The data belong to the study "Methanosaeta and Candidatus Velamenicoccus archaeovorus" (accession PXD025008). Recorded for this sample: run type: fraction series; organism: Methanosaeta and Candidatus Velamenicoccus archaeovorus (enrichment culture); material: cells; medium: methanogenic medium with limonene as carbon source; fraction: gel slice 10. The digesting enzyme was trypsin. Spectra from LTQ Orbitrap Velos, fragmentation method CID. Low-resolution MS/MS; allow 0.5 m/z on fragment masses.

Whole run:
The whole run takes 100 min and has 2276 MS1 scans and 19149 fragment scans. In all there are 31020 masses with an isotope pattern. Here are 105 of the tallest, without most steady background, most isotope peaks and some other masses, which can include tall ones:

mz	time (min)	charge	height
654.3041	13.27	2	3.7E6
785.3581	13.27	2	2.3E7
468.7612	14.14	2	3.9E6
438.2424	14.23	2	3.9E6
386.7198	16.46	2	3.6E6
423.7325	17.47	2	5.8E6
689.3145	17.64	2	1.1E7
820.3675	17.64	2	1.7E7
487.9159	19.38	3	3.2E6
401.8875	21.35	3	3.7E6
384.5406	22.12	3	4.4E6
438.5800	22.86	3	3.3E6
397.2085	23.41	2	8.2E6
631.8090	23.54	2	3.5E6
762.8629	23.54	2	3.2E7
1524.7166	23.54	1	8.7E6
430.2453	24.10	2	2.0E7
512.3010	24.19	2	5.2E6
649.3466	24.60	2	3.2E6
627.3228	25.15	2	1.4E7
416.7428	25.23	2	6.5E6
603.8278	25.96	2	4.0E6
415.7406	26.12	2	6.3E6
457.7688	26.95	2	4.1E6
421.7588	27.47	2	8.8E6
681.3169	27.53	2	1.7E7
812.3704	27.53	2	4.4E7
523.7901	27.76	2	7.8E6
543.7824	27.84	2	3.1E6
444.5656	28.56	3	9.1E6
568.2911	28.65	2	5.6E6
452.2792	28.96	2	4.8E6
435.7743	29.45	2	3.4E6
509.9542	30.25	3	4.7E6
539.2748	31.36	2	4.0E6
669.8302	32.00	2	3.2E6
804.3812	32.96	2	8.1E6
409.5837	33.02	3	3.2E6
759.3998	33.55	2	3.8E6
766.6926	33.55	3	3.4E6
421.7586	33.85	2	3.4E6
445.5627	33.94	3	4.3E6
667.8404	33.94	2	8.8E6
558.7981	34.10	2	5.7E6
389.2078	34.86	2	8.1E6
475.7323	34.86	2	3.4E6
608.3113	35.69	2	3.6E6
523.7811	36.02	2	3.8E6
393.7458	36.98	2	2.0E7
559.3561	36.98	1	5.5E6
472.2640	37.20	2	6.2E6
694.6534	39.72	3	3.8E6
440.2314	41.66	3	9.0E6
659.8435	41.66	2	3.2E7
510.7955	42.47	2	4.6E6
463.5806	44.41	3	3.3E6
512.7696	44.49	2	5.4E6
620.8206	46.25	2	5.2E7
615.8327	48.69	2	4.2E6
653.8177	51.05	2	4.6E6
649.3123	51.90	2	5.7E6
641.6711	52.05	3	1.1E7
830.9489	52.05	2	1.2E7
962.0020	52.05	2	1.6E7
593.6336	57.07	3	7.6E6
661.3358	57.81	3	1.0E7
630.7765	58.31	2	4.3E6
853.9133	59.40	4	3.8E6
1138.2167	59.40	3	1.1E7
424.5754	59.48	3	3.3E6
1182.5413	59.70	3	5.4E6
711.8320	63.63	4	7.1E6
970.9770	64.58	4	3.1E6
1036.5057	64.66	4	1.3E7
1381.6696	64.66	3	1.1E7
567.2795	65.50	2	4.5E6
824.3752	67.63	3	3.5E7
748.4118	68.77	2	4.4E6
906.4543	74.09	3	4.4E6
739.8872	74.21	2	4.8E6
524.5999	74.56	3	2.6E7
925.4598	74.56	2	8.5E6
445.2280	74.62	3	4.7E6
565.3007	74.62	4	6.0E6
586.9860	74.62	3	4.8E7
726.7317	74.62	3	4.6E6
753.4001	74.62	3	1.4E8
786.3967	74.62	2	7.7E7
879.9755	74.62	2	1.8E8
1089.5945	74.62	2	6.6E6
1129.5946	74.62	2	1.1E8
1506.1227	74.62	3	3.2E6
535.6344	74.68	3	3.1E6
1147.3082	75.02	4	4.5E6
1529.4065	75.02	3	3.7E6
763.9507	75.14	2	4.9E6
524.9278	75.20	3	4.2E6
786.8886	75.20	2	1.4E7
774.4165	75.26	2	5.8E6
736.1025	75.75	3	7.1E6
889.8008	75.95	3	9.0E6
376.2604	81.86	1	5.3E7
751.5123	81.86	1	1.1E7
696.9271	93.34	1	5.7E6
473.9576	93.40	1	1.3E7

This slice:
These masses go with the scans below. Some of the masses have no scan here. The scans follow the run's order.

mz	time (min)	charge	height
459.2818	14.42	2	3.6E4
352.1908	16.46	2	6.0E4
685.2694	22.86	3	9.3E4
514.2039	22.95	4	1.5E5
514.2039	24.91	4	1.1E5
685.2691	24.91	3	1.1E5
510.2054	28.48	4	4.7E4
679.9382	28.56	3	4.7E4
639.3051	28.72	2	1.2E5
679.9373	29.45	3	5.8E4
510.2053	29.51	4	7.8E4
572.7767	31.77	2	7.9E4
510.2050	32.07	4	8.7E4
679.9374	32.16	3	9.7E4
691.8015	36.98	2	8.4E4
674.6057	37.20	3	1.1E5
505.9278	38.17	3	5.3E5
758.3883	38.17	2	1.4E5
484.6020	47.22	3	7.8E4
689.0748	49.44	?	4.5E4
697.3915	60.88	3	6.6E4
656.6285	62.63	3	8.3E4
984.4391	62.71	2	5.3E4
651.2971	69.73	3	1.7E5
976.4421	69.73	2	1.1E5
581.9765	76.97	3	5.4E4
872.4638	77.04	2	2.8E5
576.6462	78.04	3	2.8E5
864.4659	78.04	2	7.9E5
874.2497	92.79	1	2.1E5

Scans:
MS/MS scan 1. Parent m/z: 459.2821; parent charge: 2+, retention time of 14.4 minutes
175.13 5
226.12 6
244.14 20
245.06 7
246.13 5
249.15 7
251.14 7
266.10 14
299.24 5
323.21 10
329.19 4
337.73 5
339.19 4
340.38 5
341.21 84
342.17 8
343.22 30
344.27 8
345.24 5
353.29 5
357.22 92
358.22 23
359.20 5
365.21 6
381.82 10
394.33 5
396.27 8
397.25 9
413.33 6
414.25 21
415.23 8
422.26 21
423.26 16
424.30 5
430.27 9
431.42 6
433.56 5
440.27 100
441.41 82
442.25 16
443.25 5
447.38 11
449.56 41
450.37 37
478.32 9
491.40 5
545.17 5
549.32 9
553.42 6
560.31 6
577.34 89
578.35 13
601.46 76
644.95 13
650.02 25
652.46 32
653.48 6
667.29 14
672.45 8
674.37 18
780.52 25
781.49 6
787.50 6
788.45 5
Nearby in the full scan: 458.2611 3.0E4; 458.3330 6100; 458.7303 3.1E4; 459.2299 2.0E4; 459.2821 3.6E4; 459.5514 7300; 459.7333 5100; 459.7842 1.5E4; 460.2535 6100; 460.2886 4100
Peak assignments: y2 +PK at 244.14 | y3 +P at 341.21 | y4 +V at 440.27 | y5 +L at 553.42 | y6 +V at 652.46 | y7 +Q at 780.52 | b2 +HQ at 266.10 | b3 +V at 365.21 | b4 +L at 478.32 | b5 +V at 577.34 | b6 +P at 674.37 | y2-H2O at 226.12 | y3-H2O at 323.21 | y4-H2O at 422.26 | b2-NH3 at 249.15 | b5-NH3 at 560.31 | a5 at 549.32 | b5 isotope at 578.35 | y6 isotope at 653.48 | y7 isotope at 781.49
Candidate peptides:
1. HQVLVPPK, probability 99%

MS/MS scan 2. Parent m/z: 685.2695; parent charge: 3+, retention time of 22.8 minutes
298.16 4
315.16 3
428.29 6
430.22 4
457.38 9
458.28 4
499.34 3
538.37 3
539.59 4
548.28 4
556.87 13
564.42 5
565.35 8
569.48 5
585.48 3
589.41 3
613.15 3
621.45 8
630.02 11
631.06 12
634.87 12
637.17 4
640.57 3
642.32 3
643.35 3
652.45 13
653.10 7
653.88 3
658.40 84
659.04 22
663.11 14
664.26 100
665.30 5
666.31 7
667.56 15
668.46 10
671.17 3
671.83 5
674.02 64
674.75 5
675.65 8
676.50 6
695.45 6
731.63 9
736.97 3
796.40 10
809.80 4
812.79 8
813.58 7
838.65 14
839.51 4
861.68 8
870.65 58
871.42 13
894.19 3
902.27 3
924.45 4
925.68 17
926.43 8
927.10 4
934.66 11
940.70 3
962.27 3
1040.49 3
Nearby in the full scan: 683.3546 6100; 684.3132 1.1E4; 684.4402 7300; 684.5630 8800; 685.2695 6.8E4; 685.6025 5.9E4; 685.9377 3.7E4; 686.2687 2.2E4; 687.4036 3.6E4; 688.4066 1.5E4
Peak assignments: y6 at 796.40 | y8 +DE at 1040.49 | y10^2 +HM[Oxidation] at 663.11 | y11^2 +H at 731.63 | y12^2 +Y at 812.79 | y13^2 +D at 870.65 | y14^2 +Q at 934.66 | b2 +WQ at 315.16 | b3 +D at 430.22 | b8^2 at 565.35 | b9^2 +E at 630.02 | b12^2 +TMQ at 809.80 | b2-NH3 at 298.16
Candidate peptides:
1. WQDYHHM[Oxidation]DETMQM[Oxidation]NR, probability 75%
2. WQDYHHM[Oxidation]DETM[Oxidation]QMNR, probability 20%
Positional isomers that this scan does not fully resolve.

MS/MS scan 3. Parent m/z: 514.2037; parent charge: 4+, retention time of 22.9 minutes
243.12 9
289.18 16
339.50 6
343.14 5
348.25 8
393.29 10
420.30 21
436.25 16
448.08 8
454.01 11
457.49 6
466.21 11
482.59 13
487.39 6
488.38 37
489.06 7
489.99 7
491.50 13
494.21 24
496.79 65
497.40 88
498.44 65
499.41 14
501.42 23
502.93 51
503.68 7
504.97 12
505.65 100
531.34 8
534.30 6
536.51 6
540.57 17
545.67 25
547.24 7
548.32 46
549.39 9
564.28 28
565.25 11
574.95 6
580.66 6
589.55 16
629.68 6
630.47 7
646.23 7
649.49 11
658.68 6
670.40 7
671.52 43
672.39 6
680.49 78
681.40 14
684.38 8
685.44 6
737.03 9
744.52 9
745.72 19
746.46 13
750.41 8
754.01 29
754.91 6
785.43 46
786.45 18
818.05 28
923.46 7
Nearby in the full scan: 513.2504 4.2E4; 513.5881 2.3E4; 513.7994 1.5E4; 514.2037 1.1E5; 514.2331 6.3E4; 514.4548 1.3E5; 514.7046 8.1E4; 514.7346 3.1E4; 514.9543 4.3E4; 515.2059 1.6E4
Peak assignments: y2 +NR at 289.18 | y3 +M[Oxidation] at 436.25 | y4 +Q at 564.28 | y5^2 +M at 348.25 | b9^2 at 629.68 | b9^3 at 420.30 | b10^2 +T at 680.49 | b11^2 +M at 745.72 | b12^3 +Q at 540.57 | b13^3 +M[Oxidation] at 589.55 | y4-NH3 at 547.24 | b10-H2O^2 at 671.52 | b11-H2O^2 at 737.03
Candidate peptides:
1. WQDYHHM[Oxidation]DETMQM[Oxidation]NR, probability 45%
2. WQDYHHM[Oxidation]DETM[Oxidation]QMNR, probability 45%
Positional isomers that this scan does not fully resolve.

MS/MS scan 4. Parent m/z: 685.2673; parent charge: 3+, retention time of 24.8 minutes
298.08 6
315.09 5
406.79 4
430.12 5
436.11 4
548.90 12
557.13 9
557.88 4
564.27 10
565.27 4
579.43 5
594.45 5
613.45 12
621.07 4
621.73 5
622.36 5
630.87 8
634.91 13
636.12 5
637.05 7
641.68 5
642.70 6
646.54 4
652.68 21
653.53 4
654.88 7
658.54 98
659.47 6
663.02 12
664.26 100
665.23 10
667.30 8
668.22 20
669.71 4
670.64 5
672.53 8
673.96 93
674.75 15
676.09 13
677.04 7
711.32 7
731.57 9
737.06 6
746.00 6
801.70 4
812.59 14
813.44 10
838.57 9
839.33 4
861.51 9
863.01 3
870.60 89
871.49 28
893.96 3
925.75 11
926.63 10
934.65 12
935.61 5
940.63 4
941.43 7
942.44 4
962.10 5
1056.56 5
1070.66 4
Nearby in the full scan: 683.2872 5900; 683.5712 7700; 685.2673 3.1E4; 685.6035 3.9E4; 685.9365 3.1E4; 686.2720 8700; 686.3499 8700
Peak assignments: y3 +M[Oxidation]NR at 436.11 | y4 +Q at 564.27 | y5 +M[Oxidation] at 711.32 | y7 +ET at 941.43 | y8 +D at 1056.56 | y9^2 +M at 594.45 | y10^2 +H at 663.02 | y11^2 +H at 731.57 | y13^2 +DY at 870.60 | y14^2 +Q at 934.65 | b2 +WQ at 315.09 | b3 +D at 430.12 | b8^2 at 557.13 | b11^2 +ETM[Oxidation] at 746.00 | y13-H2O^2 at 861.51 | b2-NH3 at 298.08 | y6 or y12^2 at 812.59 | y4 isotope at 565.27 | y7 isotope at 942.44
Candidate peptides:
1. WQDYHHMDETM[Oxidation]QM[Oxidation]NR, probability 99%

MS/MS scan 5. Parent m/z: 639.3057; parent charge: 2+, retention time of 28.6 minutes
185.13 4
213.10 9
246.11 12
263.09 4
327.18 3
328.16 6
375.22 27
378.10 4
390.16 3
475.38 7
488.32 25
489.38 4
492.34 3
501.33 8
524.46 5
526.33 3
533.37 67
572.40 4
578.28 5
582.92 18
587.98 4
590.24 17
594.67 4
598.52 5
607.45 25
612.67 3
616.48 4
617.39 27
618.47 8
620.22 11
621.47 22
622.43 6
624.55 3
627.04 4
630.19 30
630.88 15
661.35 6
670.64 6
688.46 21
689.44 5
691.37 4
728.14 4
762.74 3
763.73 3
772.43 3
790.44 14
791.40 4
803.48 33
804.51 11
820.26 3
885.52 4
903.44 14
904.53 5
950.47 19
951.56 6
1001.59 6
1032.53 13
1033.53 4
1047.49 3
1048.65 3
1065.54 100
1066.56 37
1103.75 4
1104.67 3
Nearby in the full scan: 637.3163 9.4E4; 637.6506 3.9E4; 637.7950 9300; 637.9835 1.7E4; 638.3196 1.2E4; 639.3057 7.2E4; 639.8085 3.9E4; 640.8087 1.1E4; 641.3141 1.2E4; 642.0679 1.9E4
Peak assignments: y2 +AR at 246.11 | y3 +E at 375.22 | y4 +I at 488.32 | y5 +E at 617.39 | y6 +A at 688.46 | y7 +D at 803.48 | y8 +M[Oxidation] at 950.47 | y9 +D at 1065.54 | y9^2 at 533.37 | y10^2 +V at 582.92 | b2 +LV at 213.10 | b3 +D at 328.16 | b4 +M[Oxidation] at 475.38 | b5 +D at 590.24 | b6 +A at 661.35 | b7 +E at 790.44 | b8 +I at 903.44 | b9 +E at 1032.53 | y9-H2O at 1047.49 | b5-H2O at 572.40 | b7-H2O at 772.43 | b8-H2O at 885.52 | a2 at 185.13 | precursor-H2O^2 at 630.19 | y4 isotope at 489.38 | y5 isotope at 618.47 | y6 isotope at 689.44 | b7 isotope at 791.40 | y7 isotope at 804.51 | b8 isotope at 904.53 | y8 isotope at 951.56 | b9 isotope at 1033.53 | y9-H2O isotope at 1048.65 | y9 isotope at 1066.56
Candidate peptides:
1. LVDM[Oxidation]DAEIEAR, probability 99%

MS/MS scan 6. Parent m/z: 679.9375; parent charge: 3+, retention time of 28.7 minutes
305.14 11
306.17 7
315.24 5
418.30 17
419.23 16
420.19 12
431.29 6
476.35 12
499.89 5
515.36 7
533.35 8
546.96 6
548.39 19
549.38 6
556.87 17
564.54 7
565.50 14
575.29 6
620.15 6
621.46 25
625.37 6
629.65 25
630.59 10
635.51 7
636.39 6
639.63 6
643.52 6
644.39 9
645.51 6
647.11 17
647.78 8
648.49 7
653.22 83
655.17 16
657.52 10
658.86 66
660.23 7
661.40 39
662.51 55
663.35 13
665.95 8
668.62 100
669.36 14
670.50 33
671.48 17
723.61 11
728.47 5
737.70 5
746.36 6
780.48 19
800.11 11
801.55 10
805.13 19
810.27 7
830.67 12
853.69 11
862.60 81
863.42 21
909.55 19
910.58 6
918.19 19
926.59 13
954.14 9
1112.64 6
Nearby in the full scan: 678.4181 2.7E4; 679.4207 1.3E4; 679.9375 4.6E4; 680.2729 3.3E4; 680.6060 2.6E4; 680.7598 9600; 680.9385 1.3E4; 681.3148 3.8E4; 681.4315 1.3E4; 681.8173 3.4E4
Relative to scan 4, this peptide measures about 15.99 Da lighter. Shared peaks include scan 4's b2. Moved by the same mass, divided by the ion's charge: that scan's y4 to 548.39, y10^2 to 655.17, y11^2 to 723.61, y13^2 to 862.60, y14^2 to 926.59.
Peak assignments: y4 at 548.39 | y6 +TM at 780.48 | y7 +E at 909.55 | y10^2 +HM[Oxidation]D at 655.17 | y11^2 +H at 723.61 | y12^2 +Y at 805.13 | y13^2 +D at 862.60 | y14^2 +Q at 926.59 | b2 +WQ at 315.24 | b8^2 at 565.50 | y5-H2O at 661.40 | y4 isotope at 549.38 | y7 isotope at 910.58
Candidate peptides:
1. WQDYHHM[Oxidation]DETMQMNR, probability 95%

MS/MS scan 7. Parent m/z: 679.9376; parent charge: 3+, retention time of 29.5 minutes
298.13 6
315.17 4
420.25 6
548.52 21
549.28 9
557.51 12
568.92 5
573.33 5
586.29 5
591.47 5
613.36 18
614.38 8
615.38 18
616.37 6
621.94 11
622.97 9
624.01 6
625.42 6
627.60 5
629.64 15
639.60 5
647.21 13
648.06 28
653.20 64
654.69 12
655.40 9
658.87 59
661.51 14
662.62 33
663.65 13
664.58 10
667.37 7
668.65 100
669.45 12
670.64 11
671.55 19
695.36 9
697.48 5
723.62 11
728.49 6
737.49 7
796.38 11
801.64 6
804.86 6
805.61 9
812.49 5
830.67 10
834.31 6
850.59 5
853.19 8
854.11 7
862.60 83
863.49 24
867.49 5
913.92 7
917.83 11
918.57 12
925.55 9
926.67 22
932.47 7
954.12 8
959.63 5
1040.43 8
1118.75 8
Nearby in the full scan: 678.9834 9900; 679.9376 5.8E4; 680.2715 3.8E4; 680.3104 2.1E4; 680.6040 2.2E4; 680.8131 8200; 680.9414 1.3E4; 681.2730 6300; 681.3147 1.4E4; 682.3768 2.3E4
Same precursor as scan 6. A modification may sit on another residue here, which would move the fragments between the two sites. The peaks in common include scan 6's b2, y10^2, y11^2, y12^2, y13^2 and y14^2.
Peak assignments: y3 +MNR at 420.25 | y5 +M[Oxidation]Q at 695.36 | y6 +T at 796.38 | y7 +E at 925.55 | y8 +D at 1040.43 | y9^2 +M at 586.29 | y10^2 +H at 654.69 | y11^2 +H at 723.62 | y12^2 +Y at 804.86 | y13^2 +D at 862.60 | y14^2 +Q at 926.67 | b2 +WQ at 315.17 | b6 at 867.49 | b8^2 +MD at 557.51 | b9^2 +E at 621.94 | b14^2 at 932.47 | b2-NH3 at 298.13
Candidate peptides:
1. WQDYHHMDETM[Oxidation]QMNR, probability 85%
2. WQDYHHMDETMQM[Oxidation]NR, probability 15%
Positional isomers that this scan does not fully resolve.

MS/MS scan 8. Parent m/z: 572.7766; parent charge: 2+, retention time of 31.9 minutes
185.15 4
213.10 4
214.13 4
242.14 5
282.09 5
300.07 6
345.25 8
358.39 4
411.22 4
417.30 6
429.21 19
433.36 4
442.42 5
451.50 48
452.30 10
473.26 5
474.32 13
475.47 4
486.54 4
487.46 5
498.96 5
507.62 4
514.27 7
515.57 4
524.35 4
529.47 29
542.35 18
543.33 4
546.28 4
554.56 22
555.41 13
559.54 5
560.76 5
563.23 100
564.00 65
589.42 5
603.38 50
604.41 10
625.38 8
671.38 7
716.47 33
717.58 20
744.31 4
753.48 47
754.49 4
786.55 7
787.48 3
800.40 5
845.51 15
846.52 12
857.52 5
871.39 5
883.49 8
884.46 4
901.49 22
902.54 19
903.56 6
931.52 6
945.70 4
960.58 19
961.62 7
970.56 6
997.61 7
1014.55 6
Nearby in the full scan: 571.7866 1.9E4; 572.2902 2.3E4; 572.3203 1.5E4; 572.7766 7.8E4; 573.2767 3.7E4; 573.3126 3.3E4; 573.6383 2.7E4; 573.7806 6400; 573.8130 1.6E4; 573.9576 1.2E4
Peak assignments: y3 +AVR at 345.25 | y4 +E at 474.32 | y5 +E at 603.38 | y6 +I at 716.47 | y7 +E at 845.51 | y8 +D at 960.58 | y9^2 +P at 529.47 | b2 +SP at 185.15 | b4 +DE at 429.21 | b5 +I at 542.35 | b6 +E at 671.38 | b7 +E at 800.40 | b8 +A at 871.39 | b9 +V at 970.56 | b3-H2O at 282.09 | b4-H2O at 411.22 | b5-H2O at 524.35 | a5 at 514.27 | y4 isotope at 475.47 | b5 isotope at 543.33 | y5 isotope at 604.41 | y8 isotope at 961.62
Candidate peptides:
1. SPDEIEEAVR, probability 99%

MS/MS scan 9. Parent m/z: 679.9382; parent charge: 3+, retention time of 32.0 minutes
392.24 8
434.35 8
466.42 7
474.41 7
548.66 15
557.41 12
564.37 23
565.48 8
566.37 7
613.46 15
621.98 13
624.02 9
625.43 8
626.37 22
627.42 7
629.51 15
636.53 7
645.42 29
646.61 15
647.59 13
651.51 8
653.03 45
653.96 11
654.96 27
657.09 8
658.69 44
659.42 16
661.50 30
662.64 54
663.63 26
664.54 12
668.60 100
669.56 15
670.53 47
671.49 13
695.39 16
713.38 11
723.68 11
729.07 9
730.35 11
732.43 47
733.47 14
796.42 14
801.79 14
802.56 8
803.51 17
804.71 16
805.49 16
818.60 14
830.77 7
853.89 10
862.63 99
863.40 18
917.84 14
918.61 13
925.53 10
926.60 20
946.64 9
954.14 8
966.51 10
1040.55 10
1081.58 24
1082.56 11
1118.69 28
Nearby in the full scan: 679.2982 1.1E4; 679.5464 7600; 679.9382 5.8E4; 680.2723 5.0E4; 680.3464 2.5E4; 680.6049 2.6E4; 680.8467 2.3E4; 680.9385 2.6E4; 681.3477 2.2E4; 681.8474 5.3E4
The same precursor as scan 7, but 2 min later. A modification may sit on another residue here, which would move the fragments between the two sites. The peaks in common include that scan's y5, y6, y7, y8, y10^2, y11^2, y13^2 and y14^2.
Peak assignments: y4 at 564.37 | y5 +M at 695.39 | y6 +T at 796.42 | y7 +E at 925.53 | y8 +D at 1040.55 | y10^2 +HM at 654.96 | y11^2 +H at 723.68 | y13^2 +DY at 862.63 | y14^2 +Q at 926.60 | b5 at 730.35 | b6^2 +H at 434.35 | b8^2 +MD at 557.41 | b12^2 at 801.79 | y4 isotope at 565.48
Candidate peptides:
1. WQDYHHMDETMQM[Oxidation]NR, probability 90%
2. WQDYHHMDETM[Oxidation]QMNR, probability 5%
Positional isomers that this scan does not fully resolve.

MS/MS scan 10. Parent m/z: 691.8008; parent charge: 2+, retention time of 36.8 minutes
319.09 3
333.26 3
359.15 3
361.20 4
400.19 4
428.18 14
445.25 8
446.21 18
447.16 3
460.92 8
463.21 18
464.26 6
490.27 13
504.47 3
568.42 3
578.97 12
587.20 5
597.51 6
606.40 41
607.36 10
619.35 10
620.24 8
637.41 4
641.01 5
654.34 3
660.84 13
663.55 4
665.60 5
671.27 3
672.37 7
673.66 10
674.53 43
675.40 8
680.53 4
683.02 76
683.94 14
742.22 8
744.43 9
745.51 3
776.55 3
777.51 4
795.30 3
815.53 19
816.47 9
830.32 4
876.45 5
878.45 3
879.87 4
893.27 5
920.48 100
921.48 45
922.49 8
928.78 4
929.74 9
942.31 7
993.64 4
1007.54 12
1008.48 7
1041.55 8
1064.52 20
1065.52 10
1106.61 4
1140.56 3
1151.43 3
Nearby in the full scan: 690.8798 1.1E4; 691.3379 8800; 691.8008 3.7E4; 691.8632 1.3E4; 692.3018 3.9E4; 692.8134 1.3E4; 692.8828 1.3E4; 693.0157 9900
Peak assignments: y3 +EGR at 361.20 | y4 +E at 490.27 | y5 +F at 637.41 | y8 +PEG at 920.48 | y9 +S at 1007.54 | y10 +G at 1064.52 | y11^2 +F at 606.40 | b3 +GNF at 319.09 | b5 +GS at 463.21 | b11 at 1151.43 | y5-H2O at 619.35 | b4-NH3 at 359.15 | b5-H2O at 445.25 | b5-NH3 at 446.21 | b7-H2O at 671.27 | b7-NH3 at 672.37 | b9-NH3 at 876.45 | precursor-H2O^2 at 683.02 | b5-NH3 isotope at 447.16 | b5 isotope at 464.26 | y8 isotope at 921.48 | y9 isotope at 1008.48 | y10 isotope at 1065.52
Candidate peptides:
1. GNFGSPEGFEEGR, probability 99%

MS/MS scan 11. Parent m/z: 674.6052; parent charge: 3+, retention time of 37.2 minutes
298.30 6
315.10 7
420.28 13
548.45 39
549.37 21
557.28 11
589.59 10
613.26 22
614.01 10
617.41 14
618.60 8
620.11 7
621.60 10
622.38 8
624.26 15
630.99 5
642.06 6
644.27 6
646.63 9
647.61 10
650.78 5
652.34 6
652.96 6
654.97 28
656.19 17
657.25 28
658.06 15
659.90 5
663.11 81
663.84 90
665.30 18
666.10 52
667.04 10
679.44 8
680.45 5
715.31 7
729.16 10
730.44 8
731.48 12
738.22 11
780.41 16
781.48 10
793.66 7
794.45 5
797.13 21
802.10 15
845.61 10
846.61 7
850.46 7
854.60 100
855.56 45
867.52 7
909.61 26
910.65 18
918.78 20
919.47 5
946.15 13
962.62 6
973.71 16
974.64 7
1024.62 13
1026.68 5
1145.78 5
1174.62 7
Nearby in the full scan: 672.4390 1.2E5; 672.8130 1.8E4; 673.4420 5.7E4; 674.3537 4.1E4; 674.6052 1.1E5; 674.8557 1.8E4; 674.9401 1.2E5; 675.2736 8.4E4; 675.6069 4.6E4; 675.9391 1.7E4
Relative to scan 6, the neutral mass is about 16.00 Da lighter. Shared peaks include that scan's y4, y6 and y7. Moved by the same mass, divided by the ion's charge: scan 6's b8^2 to 557.28, y11^2 to 715.31, y12^2 to 797.13, y13^2 to 854.60, y14^2 to 918.78.
Peak assignments: y3 +MNR at 420.28 | y4 +Q at 548.45 | y5 +M at 679.44 | y6 +T at 780.41 | y7 +E at 909.61 | y8 +D at 1024.62 | y11^2 +HHM at 715.31 | y12^2 +Y at 797.13 | y13^2 +D at 854.60 | y14^2 +Q at 918.78 | b5 at 730.44 | b8^2 +HMD at 557.28 | b11^2 +ETM at 738.22 | b12^2 +Q at 802.10 | y13-H2O^2 at 845.61 | b2-NH3 at 298.30 | b6-NH3 at 850.46 | b11-H2O^2 at 729.16 | y6 isotope at 781.48 | y7 isotope at 910.65
Candidate peptides:
1. WQDYHHMDETMQMNR, probability 99%

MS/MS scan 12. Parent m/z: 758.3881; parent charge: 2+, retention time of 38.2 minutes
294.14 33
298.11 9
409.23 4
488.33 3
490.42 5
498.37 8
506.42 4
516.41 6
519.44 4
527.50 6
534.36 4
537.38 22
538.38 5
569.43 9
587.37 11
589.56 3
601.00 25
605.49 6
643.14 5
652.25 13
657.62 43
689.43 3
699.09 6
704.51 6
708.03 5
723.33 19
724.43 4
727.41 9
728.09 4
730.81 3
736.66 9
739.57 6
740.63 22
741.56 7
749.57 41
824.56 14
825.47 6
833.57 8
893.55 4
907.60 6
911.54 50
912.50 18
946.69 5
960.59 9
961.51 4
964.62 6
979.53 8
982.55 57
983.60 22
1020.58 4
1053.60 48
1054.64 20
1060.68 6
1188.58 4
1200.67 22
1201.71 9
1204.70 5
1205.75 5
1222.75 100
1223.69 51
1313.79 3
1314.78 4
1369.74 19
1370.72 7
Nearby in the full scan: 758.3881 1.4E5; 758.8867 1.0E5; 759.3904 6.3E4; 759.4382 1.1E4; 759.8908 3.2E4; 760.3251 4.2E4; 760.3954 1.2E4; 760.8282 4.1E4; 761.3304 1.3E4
Peak assignments: y2 +FK at 294.14 | y3 +D at 409.23 | y4 +K at 537.38 | y5 +D at 652.25 | y6 +A at 723.33 | y7 +T at 824.56 | y8 +S at 911.54 | y9 +A at 982.55 | y10 +A at 1053.60 | y10^2 at 527.50 | y11 +F at 1200.67 | y11^2 at 601.00 | y12 +L at 1313.79 | y12^2 at 657.62 | y13^2 +T at 708.03 | b5 at 534.36 | b6 +A at 605.49 | b10 at 979.53 | b12 +KD at 1222.75 | b13 +F at 1369.74 | y4-H2O at 519.44 | y8-H2O at 893.55 | y9-H2O at 964.62 | b3-H2O at 298.11 | b5-H2O at 516.41 | b6-H2O at 587.37 | b12-H2O at 1204.70 | b12-NH3 at 1205.75 | a5 at 506.42 | precursor-H2O^2 at 749.57 | y4 isotope at 538.38 | y6 isotope at 724.43 | y7 isotope at 825.47 | y8 isotope at 912.50 | y9 isotope at 983.60 | y10 isotope at 1054.64 | y11 isotope at 1201.71 | b12 isotope at 1223.69 | b13 isotope at 1370.72
Candidate peptides:
1. TTLFAASTADKDFK, probability 99%

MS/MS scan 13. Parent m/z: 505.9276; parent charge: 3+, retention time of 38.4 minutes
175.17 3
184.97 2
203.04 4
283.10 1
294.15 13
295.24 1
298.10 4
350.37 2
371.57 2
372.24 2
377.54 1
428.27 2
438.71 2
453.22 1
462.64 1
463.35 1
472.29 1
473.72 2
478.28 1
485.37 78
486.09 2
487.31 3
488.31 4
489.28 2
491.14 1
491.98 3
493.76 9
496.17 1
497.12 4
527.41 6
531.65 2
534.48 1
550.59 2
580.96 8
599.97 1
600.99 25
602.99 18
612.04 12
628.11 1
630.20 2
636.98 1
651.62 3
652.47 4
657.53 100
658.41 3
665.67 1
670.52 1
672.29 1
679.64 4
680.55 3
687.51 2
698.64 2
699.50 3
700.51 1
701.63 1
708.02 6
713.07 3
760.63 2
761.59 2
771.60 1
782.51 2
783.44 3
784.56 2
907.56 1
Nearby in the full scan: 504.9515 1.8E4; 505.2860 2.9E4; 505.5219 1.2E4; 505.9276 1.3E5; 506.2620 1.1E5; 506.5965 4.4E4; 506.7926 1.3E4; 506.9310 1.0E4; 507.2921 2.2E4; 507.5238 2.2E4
The same neutral mass as scan 12, at another charge and at about the same time. The peaks in common include that scan's y2, y5, y10^2, y11^2, y12^2 and y13^2.
Peak assignments: y2 +FK at 294.15 | y5 +DKD at 652.47 | y9^2 at 491.98 | y10^2 +A at 527.41 | y11^2 +F at 600.99 | y12^2 +L at 657.53 | y12^3 at 438.71 | y13^2 +T at 708.02 | b2 +TT at 203.04 | b12^2 at 612.04 | b3-H2O at 298.10 | b12-H2O^2 at 602.99 | a2 at 175.17
Candidate peptides:
1. TTLFAASTADKDFK, probability 99%

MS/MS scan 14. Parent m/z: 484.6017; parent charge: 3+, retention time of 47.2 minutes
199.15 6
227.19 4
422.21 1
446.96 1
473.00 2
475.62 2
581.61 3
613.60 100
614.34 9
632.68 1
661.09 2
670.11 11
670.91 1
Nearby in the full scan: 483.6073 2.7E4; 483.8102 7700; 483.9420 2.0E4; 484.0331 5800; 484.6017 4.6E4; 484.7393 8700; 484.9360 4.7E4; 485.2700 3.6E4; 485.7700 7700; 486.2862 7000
Peak assignments: y10^2 at 613.60 | y11^2 +I at 670.11 | b2 +LI at 227.19 | a2 at 199.15
Candidate peptides:
1. LIGM[Oxidation]FTEKDILR, probability 60%

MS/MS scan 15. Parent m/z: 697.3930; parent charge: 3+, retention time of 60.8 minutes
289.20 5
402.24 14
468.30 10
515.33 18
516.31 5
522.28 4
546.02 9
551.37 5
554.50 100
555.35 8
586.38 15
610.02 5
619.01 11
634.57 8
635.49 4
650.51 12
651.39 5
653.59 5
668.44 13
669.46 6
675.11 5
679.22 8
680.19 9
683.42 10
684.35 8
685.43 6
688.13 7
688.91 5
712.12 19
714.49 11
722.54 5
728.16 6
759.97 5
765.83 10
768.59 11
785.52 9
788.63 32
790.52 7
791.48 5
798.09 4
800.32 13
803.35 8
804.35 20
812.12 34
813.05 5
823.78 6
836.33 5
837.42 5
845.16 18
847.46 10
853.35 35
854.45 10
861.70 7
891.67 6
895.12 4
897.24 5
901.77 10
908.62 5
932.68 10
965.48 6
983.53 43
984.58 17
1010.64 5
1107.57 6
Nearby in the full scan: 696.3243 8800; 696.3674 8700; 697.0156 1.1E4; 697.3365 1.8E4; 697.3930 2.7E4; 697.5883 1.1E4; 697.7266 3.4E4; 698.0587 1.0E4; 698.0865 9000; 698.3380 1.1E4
Peak assignments: y2 +NR at 289.20 | y3 +L at 402.24 | y4 +I at 515.33 | y5 +A at 586.38 | y6 +Q at 714.49 | y7 +A at 785.52 | y9 +PQ at 1010.64 | y10 +P at 1107.57 | y10^2 at 554.50 | y11^2 +E at 619.01 | y12^2 +E at 683.42 | y13^2 +G at 712.12 | y14^2 +L at 768.59 | y15^2 +S at 812.12 | y16^2 +V at 861.70 | y18^2 +AA at 932.68 | b5 at 468.30 | b7 +SL at 668.44 | b10 +GEE at 983.53 | b16^2 at 788.63 | b17^2 +I at 845.16 | b18^2 +L at 901.77 | b7-H2O at 650.51 | b10-H2O at 965.48 | y4 isotope at 516.31 | b7-H2O isotope at 651.39 | b7 isotope at 669.46 | b10 isotope at 984.58
Candidate peptides:
1. LLAAVSLGEEPPQAQAILNR, probability 99%

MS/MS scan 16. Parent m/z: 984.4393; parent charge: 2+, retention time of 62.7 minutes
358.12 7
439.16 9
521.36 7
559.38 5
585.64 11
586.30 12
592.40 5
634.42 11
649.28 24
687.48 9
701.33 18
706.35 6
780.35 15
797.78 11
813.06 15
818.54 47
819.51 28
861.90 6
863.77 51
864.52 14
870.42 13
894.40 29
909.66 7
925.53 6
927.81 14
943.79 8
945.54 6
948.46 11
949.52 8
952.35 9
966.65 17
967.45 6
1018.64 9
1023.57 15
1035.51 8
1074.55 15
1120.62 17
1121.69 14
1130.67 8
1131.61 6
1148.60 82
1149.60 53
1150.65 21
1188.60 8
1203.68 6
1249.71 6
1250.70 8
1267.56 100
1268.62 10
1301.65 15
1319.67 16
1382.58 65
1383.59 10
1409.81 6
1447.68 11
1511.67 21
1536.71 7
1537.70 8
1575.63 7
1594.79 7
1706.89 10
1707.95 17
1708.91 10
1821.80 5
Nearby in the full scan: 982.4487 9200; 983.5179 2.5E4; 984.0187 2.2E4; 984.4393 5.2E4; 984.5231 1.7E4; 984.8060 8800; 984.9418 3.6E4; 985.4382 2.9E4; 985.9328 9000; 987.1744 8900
Peak assignments: y4 at 521.36 | y5 +A at 592.40 | y6 +G at 649.28 | y8 +NM at 894.40 | y9 +E at 1023.57 | y11 +PF at 1267.56 | y11^2 at 634.42 | y12 +D at 1382.58 | y13 +E at 1511.67 | y14^2 +L at 813.06 | y15^2 +D at 870.42 | b5 at 586.30 | b6 +D at 701.33 | b8 +PF at 945.54 | b9 +E at 1074.55 | b10 +N at 1188.60 | b11 +M at 1319.67 | b13 +GA at 1447.68 | b14 +Q at 1575.63 | y11-H2O at 1249.71 | y11-NH3 at 1250.70 | b4-H2O at 439.16 | y7 or b7-H2O at 780.35 | y11 isotope at 1268.62 | y12 isotope at 1383.59
Candidate peptides:
1. EVDLEDPFENMGAQM[Oxidation]VK, probability 99%

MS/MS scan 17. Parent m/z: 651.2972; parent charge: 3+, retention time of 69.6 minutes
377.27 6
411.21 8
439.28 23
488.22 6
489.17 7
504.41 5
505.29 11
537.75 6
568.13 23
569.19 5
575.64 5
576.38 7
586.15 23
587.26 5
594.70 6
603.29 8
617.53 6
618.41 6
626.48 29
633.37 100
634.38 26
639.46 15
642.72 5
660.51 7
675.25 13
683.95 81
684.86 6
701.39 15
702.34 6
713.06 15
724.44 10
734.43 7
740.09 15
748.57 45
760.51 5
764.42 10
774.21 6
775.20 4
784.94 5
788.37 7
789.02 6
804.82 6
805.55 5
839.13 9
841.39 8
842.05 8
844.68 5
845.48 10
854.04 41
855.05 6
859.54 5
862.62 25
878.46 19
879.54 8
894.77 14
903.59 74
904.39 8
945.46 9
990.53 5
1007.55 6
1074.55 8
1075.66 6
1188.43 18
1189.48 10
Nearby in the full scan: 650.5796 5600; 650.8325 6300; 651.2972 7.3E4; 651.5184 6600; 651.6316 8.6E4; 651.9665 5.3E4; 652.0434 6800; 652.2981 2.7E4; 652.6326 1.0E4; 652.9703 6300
Against scan 16, this peptide measures about 15.99 Da lighter. The peaks in common include that scan's b6, b8, b9 and b10. Moved by the same mass: that scan's y4 to 505.29, y5 to 576.38, y6 to 633.37, y8 to 878.46, y9 to 1007.55.
Peak assignments: y3 +MVK at 377.27 | y4 +Q at 505.29 | y5 +A at 576.38 | y6 +G at 633.37 | y7 +M at 764.42 | y8 +N at 878.46 | y9 +E at 1007.55 | y9^2 at 504.41 | y11^2 +PF at 626.48 | y12^2 +D at 683.95 | y13^2 +E at 748.57 | y14^2 +L at 804.82 | y15^2 +D at 862.62 | b6 at 701.39 | b8 +PF at 945.46 | b9 +E at 1074.55 | b9^2 at 537.75 | b10 +N at 1188.43 | b13^2 +MGA at 724.44 | b14^2 +Q at 788.37 | b15^2 +M at 854.04 | b16^2 +V at 903.59 | b4-H2O at 439.28 | y6 isotope at 634.38 | b6 isotope at 702.34 | y8 isotope at 879.54 | b9 isotope at 1075.66 | b10 isotope at 1189.48
Candidate peptides:
1. EVDLEDPFENMGAQMVK, probability 99%

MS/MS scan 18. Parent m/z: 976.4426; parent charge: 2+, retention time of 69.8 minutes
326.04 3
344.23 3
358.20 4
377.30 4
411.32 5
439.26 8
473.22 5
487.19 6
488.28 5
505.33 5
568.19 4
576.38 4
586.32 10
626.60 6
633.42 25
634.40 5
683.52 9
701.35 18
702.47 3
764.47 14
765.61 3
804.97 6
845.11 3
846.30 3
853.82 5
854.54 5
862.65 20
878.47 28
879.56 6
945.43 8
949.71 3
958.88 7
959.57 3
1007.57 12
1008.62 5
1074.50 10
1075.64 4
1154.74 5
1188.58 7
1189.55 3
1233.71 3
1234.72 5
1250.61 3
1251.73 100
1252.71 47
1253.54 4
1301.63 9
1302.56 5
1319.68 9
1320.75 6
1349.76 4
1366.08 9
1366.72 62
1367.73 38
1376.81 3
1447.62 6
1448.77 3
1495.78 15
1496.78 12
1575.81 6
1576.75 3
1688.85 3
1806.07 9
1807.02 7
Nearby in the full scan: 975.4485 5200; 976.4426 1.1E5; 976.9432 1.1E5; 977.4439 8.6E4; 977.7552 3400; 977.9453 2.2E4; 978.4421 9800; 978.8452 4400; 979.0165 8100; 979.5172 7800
Same neutral mass as scan 17, in a different charge state and at about the same time. Shared peaks include that scan's y5, y6, y7, y8, y9, y11^2, y14^2 and y15^2.
Peak assignments: y3 +MVK at 377.30 | y4 +Q at 505.33 | y5 +A at 576.38 | y6 +G at 633.42 | y7 +M at 764.47 | y8 +N at 878.47 | y9 +E at 1007.57 | y10 +F at 1154.74 | y11 +P at 1251.73 | y11^2 at 626.60 | y12 +D at 1366.72 | y13 +E at 1495.78 | y14^2 +L at 804.97 | y15^2 +D at 862.65 | b3 +EVD at 344.23 | b5 +LE at 586.32 | b6 +D at 701.35 | b8 +PF at 945.43 | b9 +E at 1074.50 | b10 +N at 1188.58 | b11 +M at 1319.68 | b13 +GA at 1447.62 | b14 +Q at 1575.81 | y11-H2O at 1233.71 | y11-NH3 at 1234.72 | y12-NH3 at 1349.76 | b4-H2O at 439.26 | b5-H2O at 568.19 | b11-H2O at 1301.63 | b15-H2O at 1688.85 | y6 isotope at 634.40 | b6 isotope at 702.47 | y7 isotope at 765.61 | y8 isotope at 879.56 | y9 isotope at 1008.62 | b9 isotope at 1075.64 | b10 isotope at 1189.55 | y11 isotope at 1252.71 | b11 isotope at 1320.75 | y12 isotope at 1367.73 | b13 isotope at 1448.77 | y13 isotope at 1496.78 | b14 isotope at 1576.75
Candidate peptides:
1. EVDLEDPFENMGAQMVK, probability 99%

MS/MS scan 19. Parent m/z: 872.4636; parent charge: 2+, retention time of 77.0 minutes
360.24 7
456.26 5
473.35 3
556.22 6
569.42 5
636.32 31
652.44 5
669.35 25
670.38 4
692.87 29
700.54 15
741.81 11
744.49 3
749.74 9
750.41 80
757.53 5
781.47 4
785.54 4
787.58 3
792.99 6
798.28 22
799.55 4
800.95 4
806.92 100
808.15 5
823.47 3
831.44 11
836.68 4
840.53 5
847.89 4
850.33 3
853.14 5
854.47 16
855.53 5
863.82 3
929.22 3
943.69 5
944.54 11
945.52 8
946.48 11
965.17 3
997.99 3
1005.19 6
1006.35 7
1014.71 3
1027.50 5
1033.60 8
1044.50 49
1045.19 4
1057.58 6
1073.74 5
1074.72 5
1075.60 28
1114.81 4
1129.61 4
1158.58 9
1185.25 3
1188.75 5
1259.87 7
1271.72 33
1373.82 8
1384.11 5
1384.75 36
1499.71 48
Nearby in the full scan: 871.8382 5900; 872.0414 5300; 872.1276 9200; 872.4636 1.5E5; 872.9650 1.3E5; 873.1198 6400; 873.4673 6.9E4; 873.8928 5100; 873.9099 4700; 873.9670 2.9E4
Peak assignments: y3 +DII at 360.24 | y4 +L at 473.35 | y6 +NL at 700.54 | y7 +V at 799.55 | y8 +M[Oxidation] at 946.48 | y9 +E at 1075.60 | y10 +I at 1188.75 | y11 +A at 1259.87 | y12 +N at 1373.82 | b6 at 556.22 | b7 +I at 669.35 | b8 +E at 798.28 | b10 +M[Oxidation]V at 1044.50 | b11 +N at 1158.58 | b12 +L at 1271.72 | b13 +L at 1384.75 | b14 +D at 1499.71 | y9-H2O at 1057.58 | b7-NH3 at 652.44 | b10-NH3 at 1027.50 | b7 isotope at 670.38
Candidate peptides:
1. DAALNAIEM[Oxidation]VNLLDII, probability 99%

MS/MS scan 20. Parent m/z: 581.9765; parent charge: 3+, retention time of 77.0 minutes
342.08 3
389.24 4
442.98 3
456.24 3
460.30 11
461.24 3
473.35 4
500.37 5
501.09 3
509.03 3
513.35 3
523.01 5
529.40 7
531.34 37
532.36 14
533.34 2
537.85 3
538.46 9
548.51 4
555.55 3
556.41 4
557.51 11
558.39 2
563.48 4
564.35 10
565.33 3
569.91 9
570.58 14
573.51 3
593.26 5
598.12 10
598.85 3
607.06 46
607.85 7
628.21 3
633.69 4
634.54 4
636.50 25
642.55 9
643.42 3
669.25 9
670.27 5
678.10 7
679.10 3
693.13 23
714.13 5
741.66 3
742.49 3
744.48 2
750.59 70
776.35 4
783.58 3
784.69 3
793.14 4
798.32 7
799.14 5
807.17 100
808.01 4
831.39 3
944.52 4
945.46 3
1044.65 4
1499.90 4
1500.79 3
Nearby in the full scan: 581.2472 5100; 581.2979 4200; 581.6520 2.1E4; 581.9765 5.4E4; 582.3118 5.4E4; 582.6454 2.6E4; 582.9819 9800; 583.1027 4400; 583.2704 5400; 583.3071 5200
Peak assignments: b7 at 669.25 | b8 +E at 798.32 | b12^2 at 636.50 | b13^2 +L at 693.13 | b14^2 +D at 750.59 | b15^2 +I at 807.17 | y3-H2O at 342.08 | b11-H2O^2 at 570.58 | b7 isotope at 670.27
Candidate peptides:
1. DAALNAIEM[Oxidation]VNLLDII, probability 90%

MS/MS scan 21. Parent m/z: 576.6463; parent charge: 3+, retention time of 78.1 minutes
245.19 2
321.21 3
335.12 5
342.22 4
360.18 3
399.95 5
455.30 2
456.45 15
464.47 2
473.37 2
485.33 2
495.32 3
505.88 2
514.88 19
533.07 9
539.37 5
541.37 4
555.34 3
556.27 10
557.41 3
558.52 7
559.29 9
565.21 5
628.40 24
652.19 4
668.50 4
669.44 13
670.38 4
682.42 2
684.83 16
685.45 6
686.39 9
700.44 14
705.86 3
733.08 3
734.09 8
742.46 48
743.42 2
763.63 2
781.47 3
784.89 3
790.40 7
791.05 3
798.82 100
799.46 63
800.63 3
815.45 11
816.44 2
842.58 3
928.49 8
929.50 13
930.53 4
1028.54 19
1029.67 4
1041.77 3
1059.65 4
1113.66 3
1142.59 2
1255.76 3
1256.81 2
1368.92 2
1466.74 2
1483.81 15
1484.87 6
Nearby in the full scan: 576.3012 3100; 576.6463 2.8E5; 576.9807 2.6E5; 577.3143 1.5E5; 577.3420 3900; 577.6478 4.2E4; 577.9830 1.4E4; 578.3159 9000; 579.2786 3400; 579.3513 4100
Compared with scan 20, this peptide measures about 15.99 Da lighter. Shared peaks include scan 20's b7. Moved by the same mass, divided by the ion's charge: that scan's b12^2 to 628.40, b13^2 to 684.83, b14^2 to 742.46, b15^2 to 798.82.
Peak assignments: y2 +II at 245.19 | y3 +D at 360.18 | y4 +L at 473.37 | y6 +NL at 700.44 | y7 +V at 799.46 | y9 +EM at 1059.65 | b5 at 485.33 | b6 +A at 556.27 | b7 +I at 669.44 | b8^2 +E at 399.95 | b9 +M at 929.50 | b10 +V at 1028.54 | b10^2 at 514.88 | b11 +N at 1142.59 | b12 +L at 1255.76 | b12^2 at 628.40 | b13 +L at 1368.92 | b13^2 at 684.83 | b14 +D at 1483.81 | b14^2 at 742.46 | b15^2 +I at 798.82 | y3-H2O at 342.22 | y4-H2O at 455.30 | y6-H2O at 682.42 | b6-NH3 at 539.37 | b9-H2O^2 at 456.45 | b10-H2O^2 at 505.88 | b14-NH3 at 1466.74 | b6 isotope at 557.41 | b7 isotope at 670.38 | y7 isotope at 800.63 | b10 isotope at 1029.67 | b12 isotope at 1256.81 | b14 isotope at 1484.87
Candidate peptides:
1. DAALNAIEMVNLLDII, probability 99%

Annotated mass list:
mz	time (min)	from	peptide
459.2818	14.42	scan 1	HQVLVPPK
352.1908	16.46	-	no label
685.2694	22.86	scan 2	WQDYHHM[Oxidation]DETMQM[Oxidation]NR (site uncertain)
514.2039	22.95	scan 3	WQDYHHM[Oxidation]DETMQM[Oxidation]NR (site uncertain)
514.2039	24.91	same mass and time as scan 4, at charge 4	WQDYHHMDETM[Oxidation]QM[Oxidation]NR
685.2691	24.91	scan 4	WQDYHHMDETM[Oxidation]QM[Oxidation]NR
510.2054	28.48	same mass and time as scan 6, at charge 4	WQDYHHM[Oxidation]DETMQMNR
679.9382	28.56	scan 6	WQDYHHM[Oxidation]DETMQMNR
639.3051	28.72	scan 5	LVDM[Oxidation]DAEIEAR
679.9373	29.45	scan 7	WQDYHHMDETM[Oxidation]QMNR (site uncertain)
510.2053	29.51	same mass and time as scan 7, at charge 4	WQDYHHMDETM[Oxidation]QMNR (site uncertain)
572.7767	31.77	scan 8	SPDEIEEAVR
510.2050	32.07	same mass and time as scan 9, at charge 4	WQDYHHMDETMQM[Oxidation]NR (site uncertain)
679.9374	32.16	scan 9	WQDYHHMDETMQM[Oxidation]NR (site uncertain)
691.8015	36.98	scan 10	GNFGSPEGFEEGR
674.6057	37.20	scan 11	WQDYHHMDETMQMNR
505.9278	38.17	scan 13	TTLFAASTADKDFK
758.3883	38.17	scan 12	TTLFAASTADKDFK
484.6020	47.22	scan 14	LIGM[Oxidation]FTEKDILR (uncertain)
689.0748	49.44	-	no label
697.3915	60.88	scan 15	LLAAVSLGEEPPQAQAILNR
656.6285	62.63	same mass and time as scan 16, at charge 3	EVDLEDPFENMGAQM[Oxidation]VK
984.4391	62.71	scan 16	EVDLEDPFENMGAQM[Oxidation]VK
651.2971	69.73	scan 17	EVDLEDPFENMGAQMVK
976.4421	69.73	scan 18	EVDLEDPFENMGAQMVK
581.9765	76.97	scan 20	DAALNAIEM[Oxidation]VNLLDII
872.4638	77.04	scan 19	DAALNAIEM[Oxidation]VNLLDII
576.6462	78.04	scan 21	DAALNAIEMVNLLDII
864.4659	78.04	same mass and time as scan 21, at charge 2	DAALNAIEMVNLLDII
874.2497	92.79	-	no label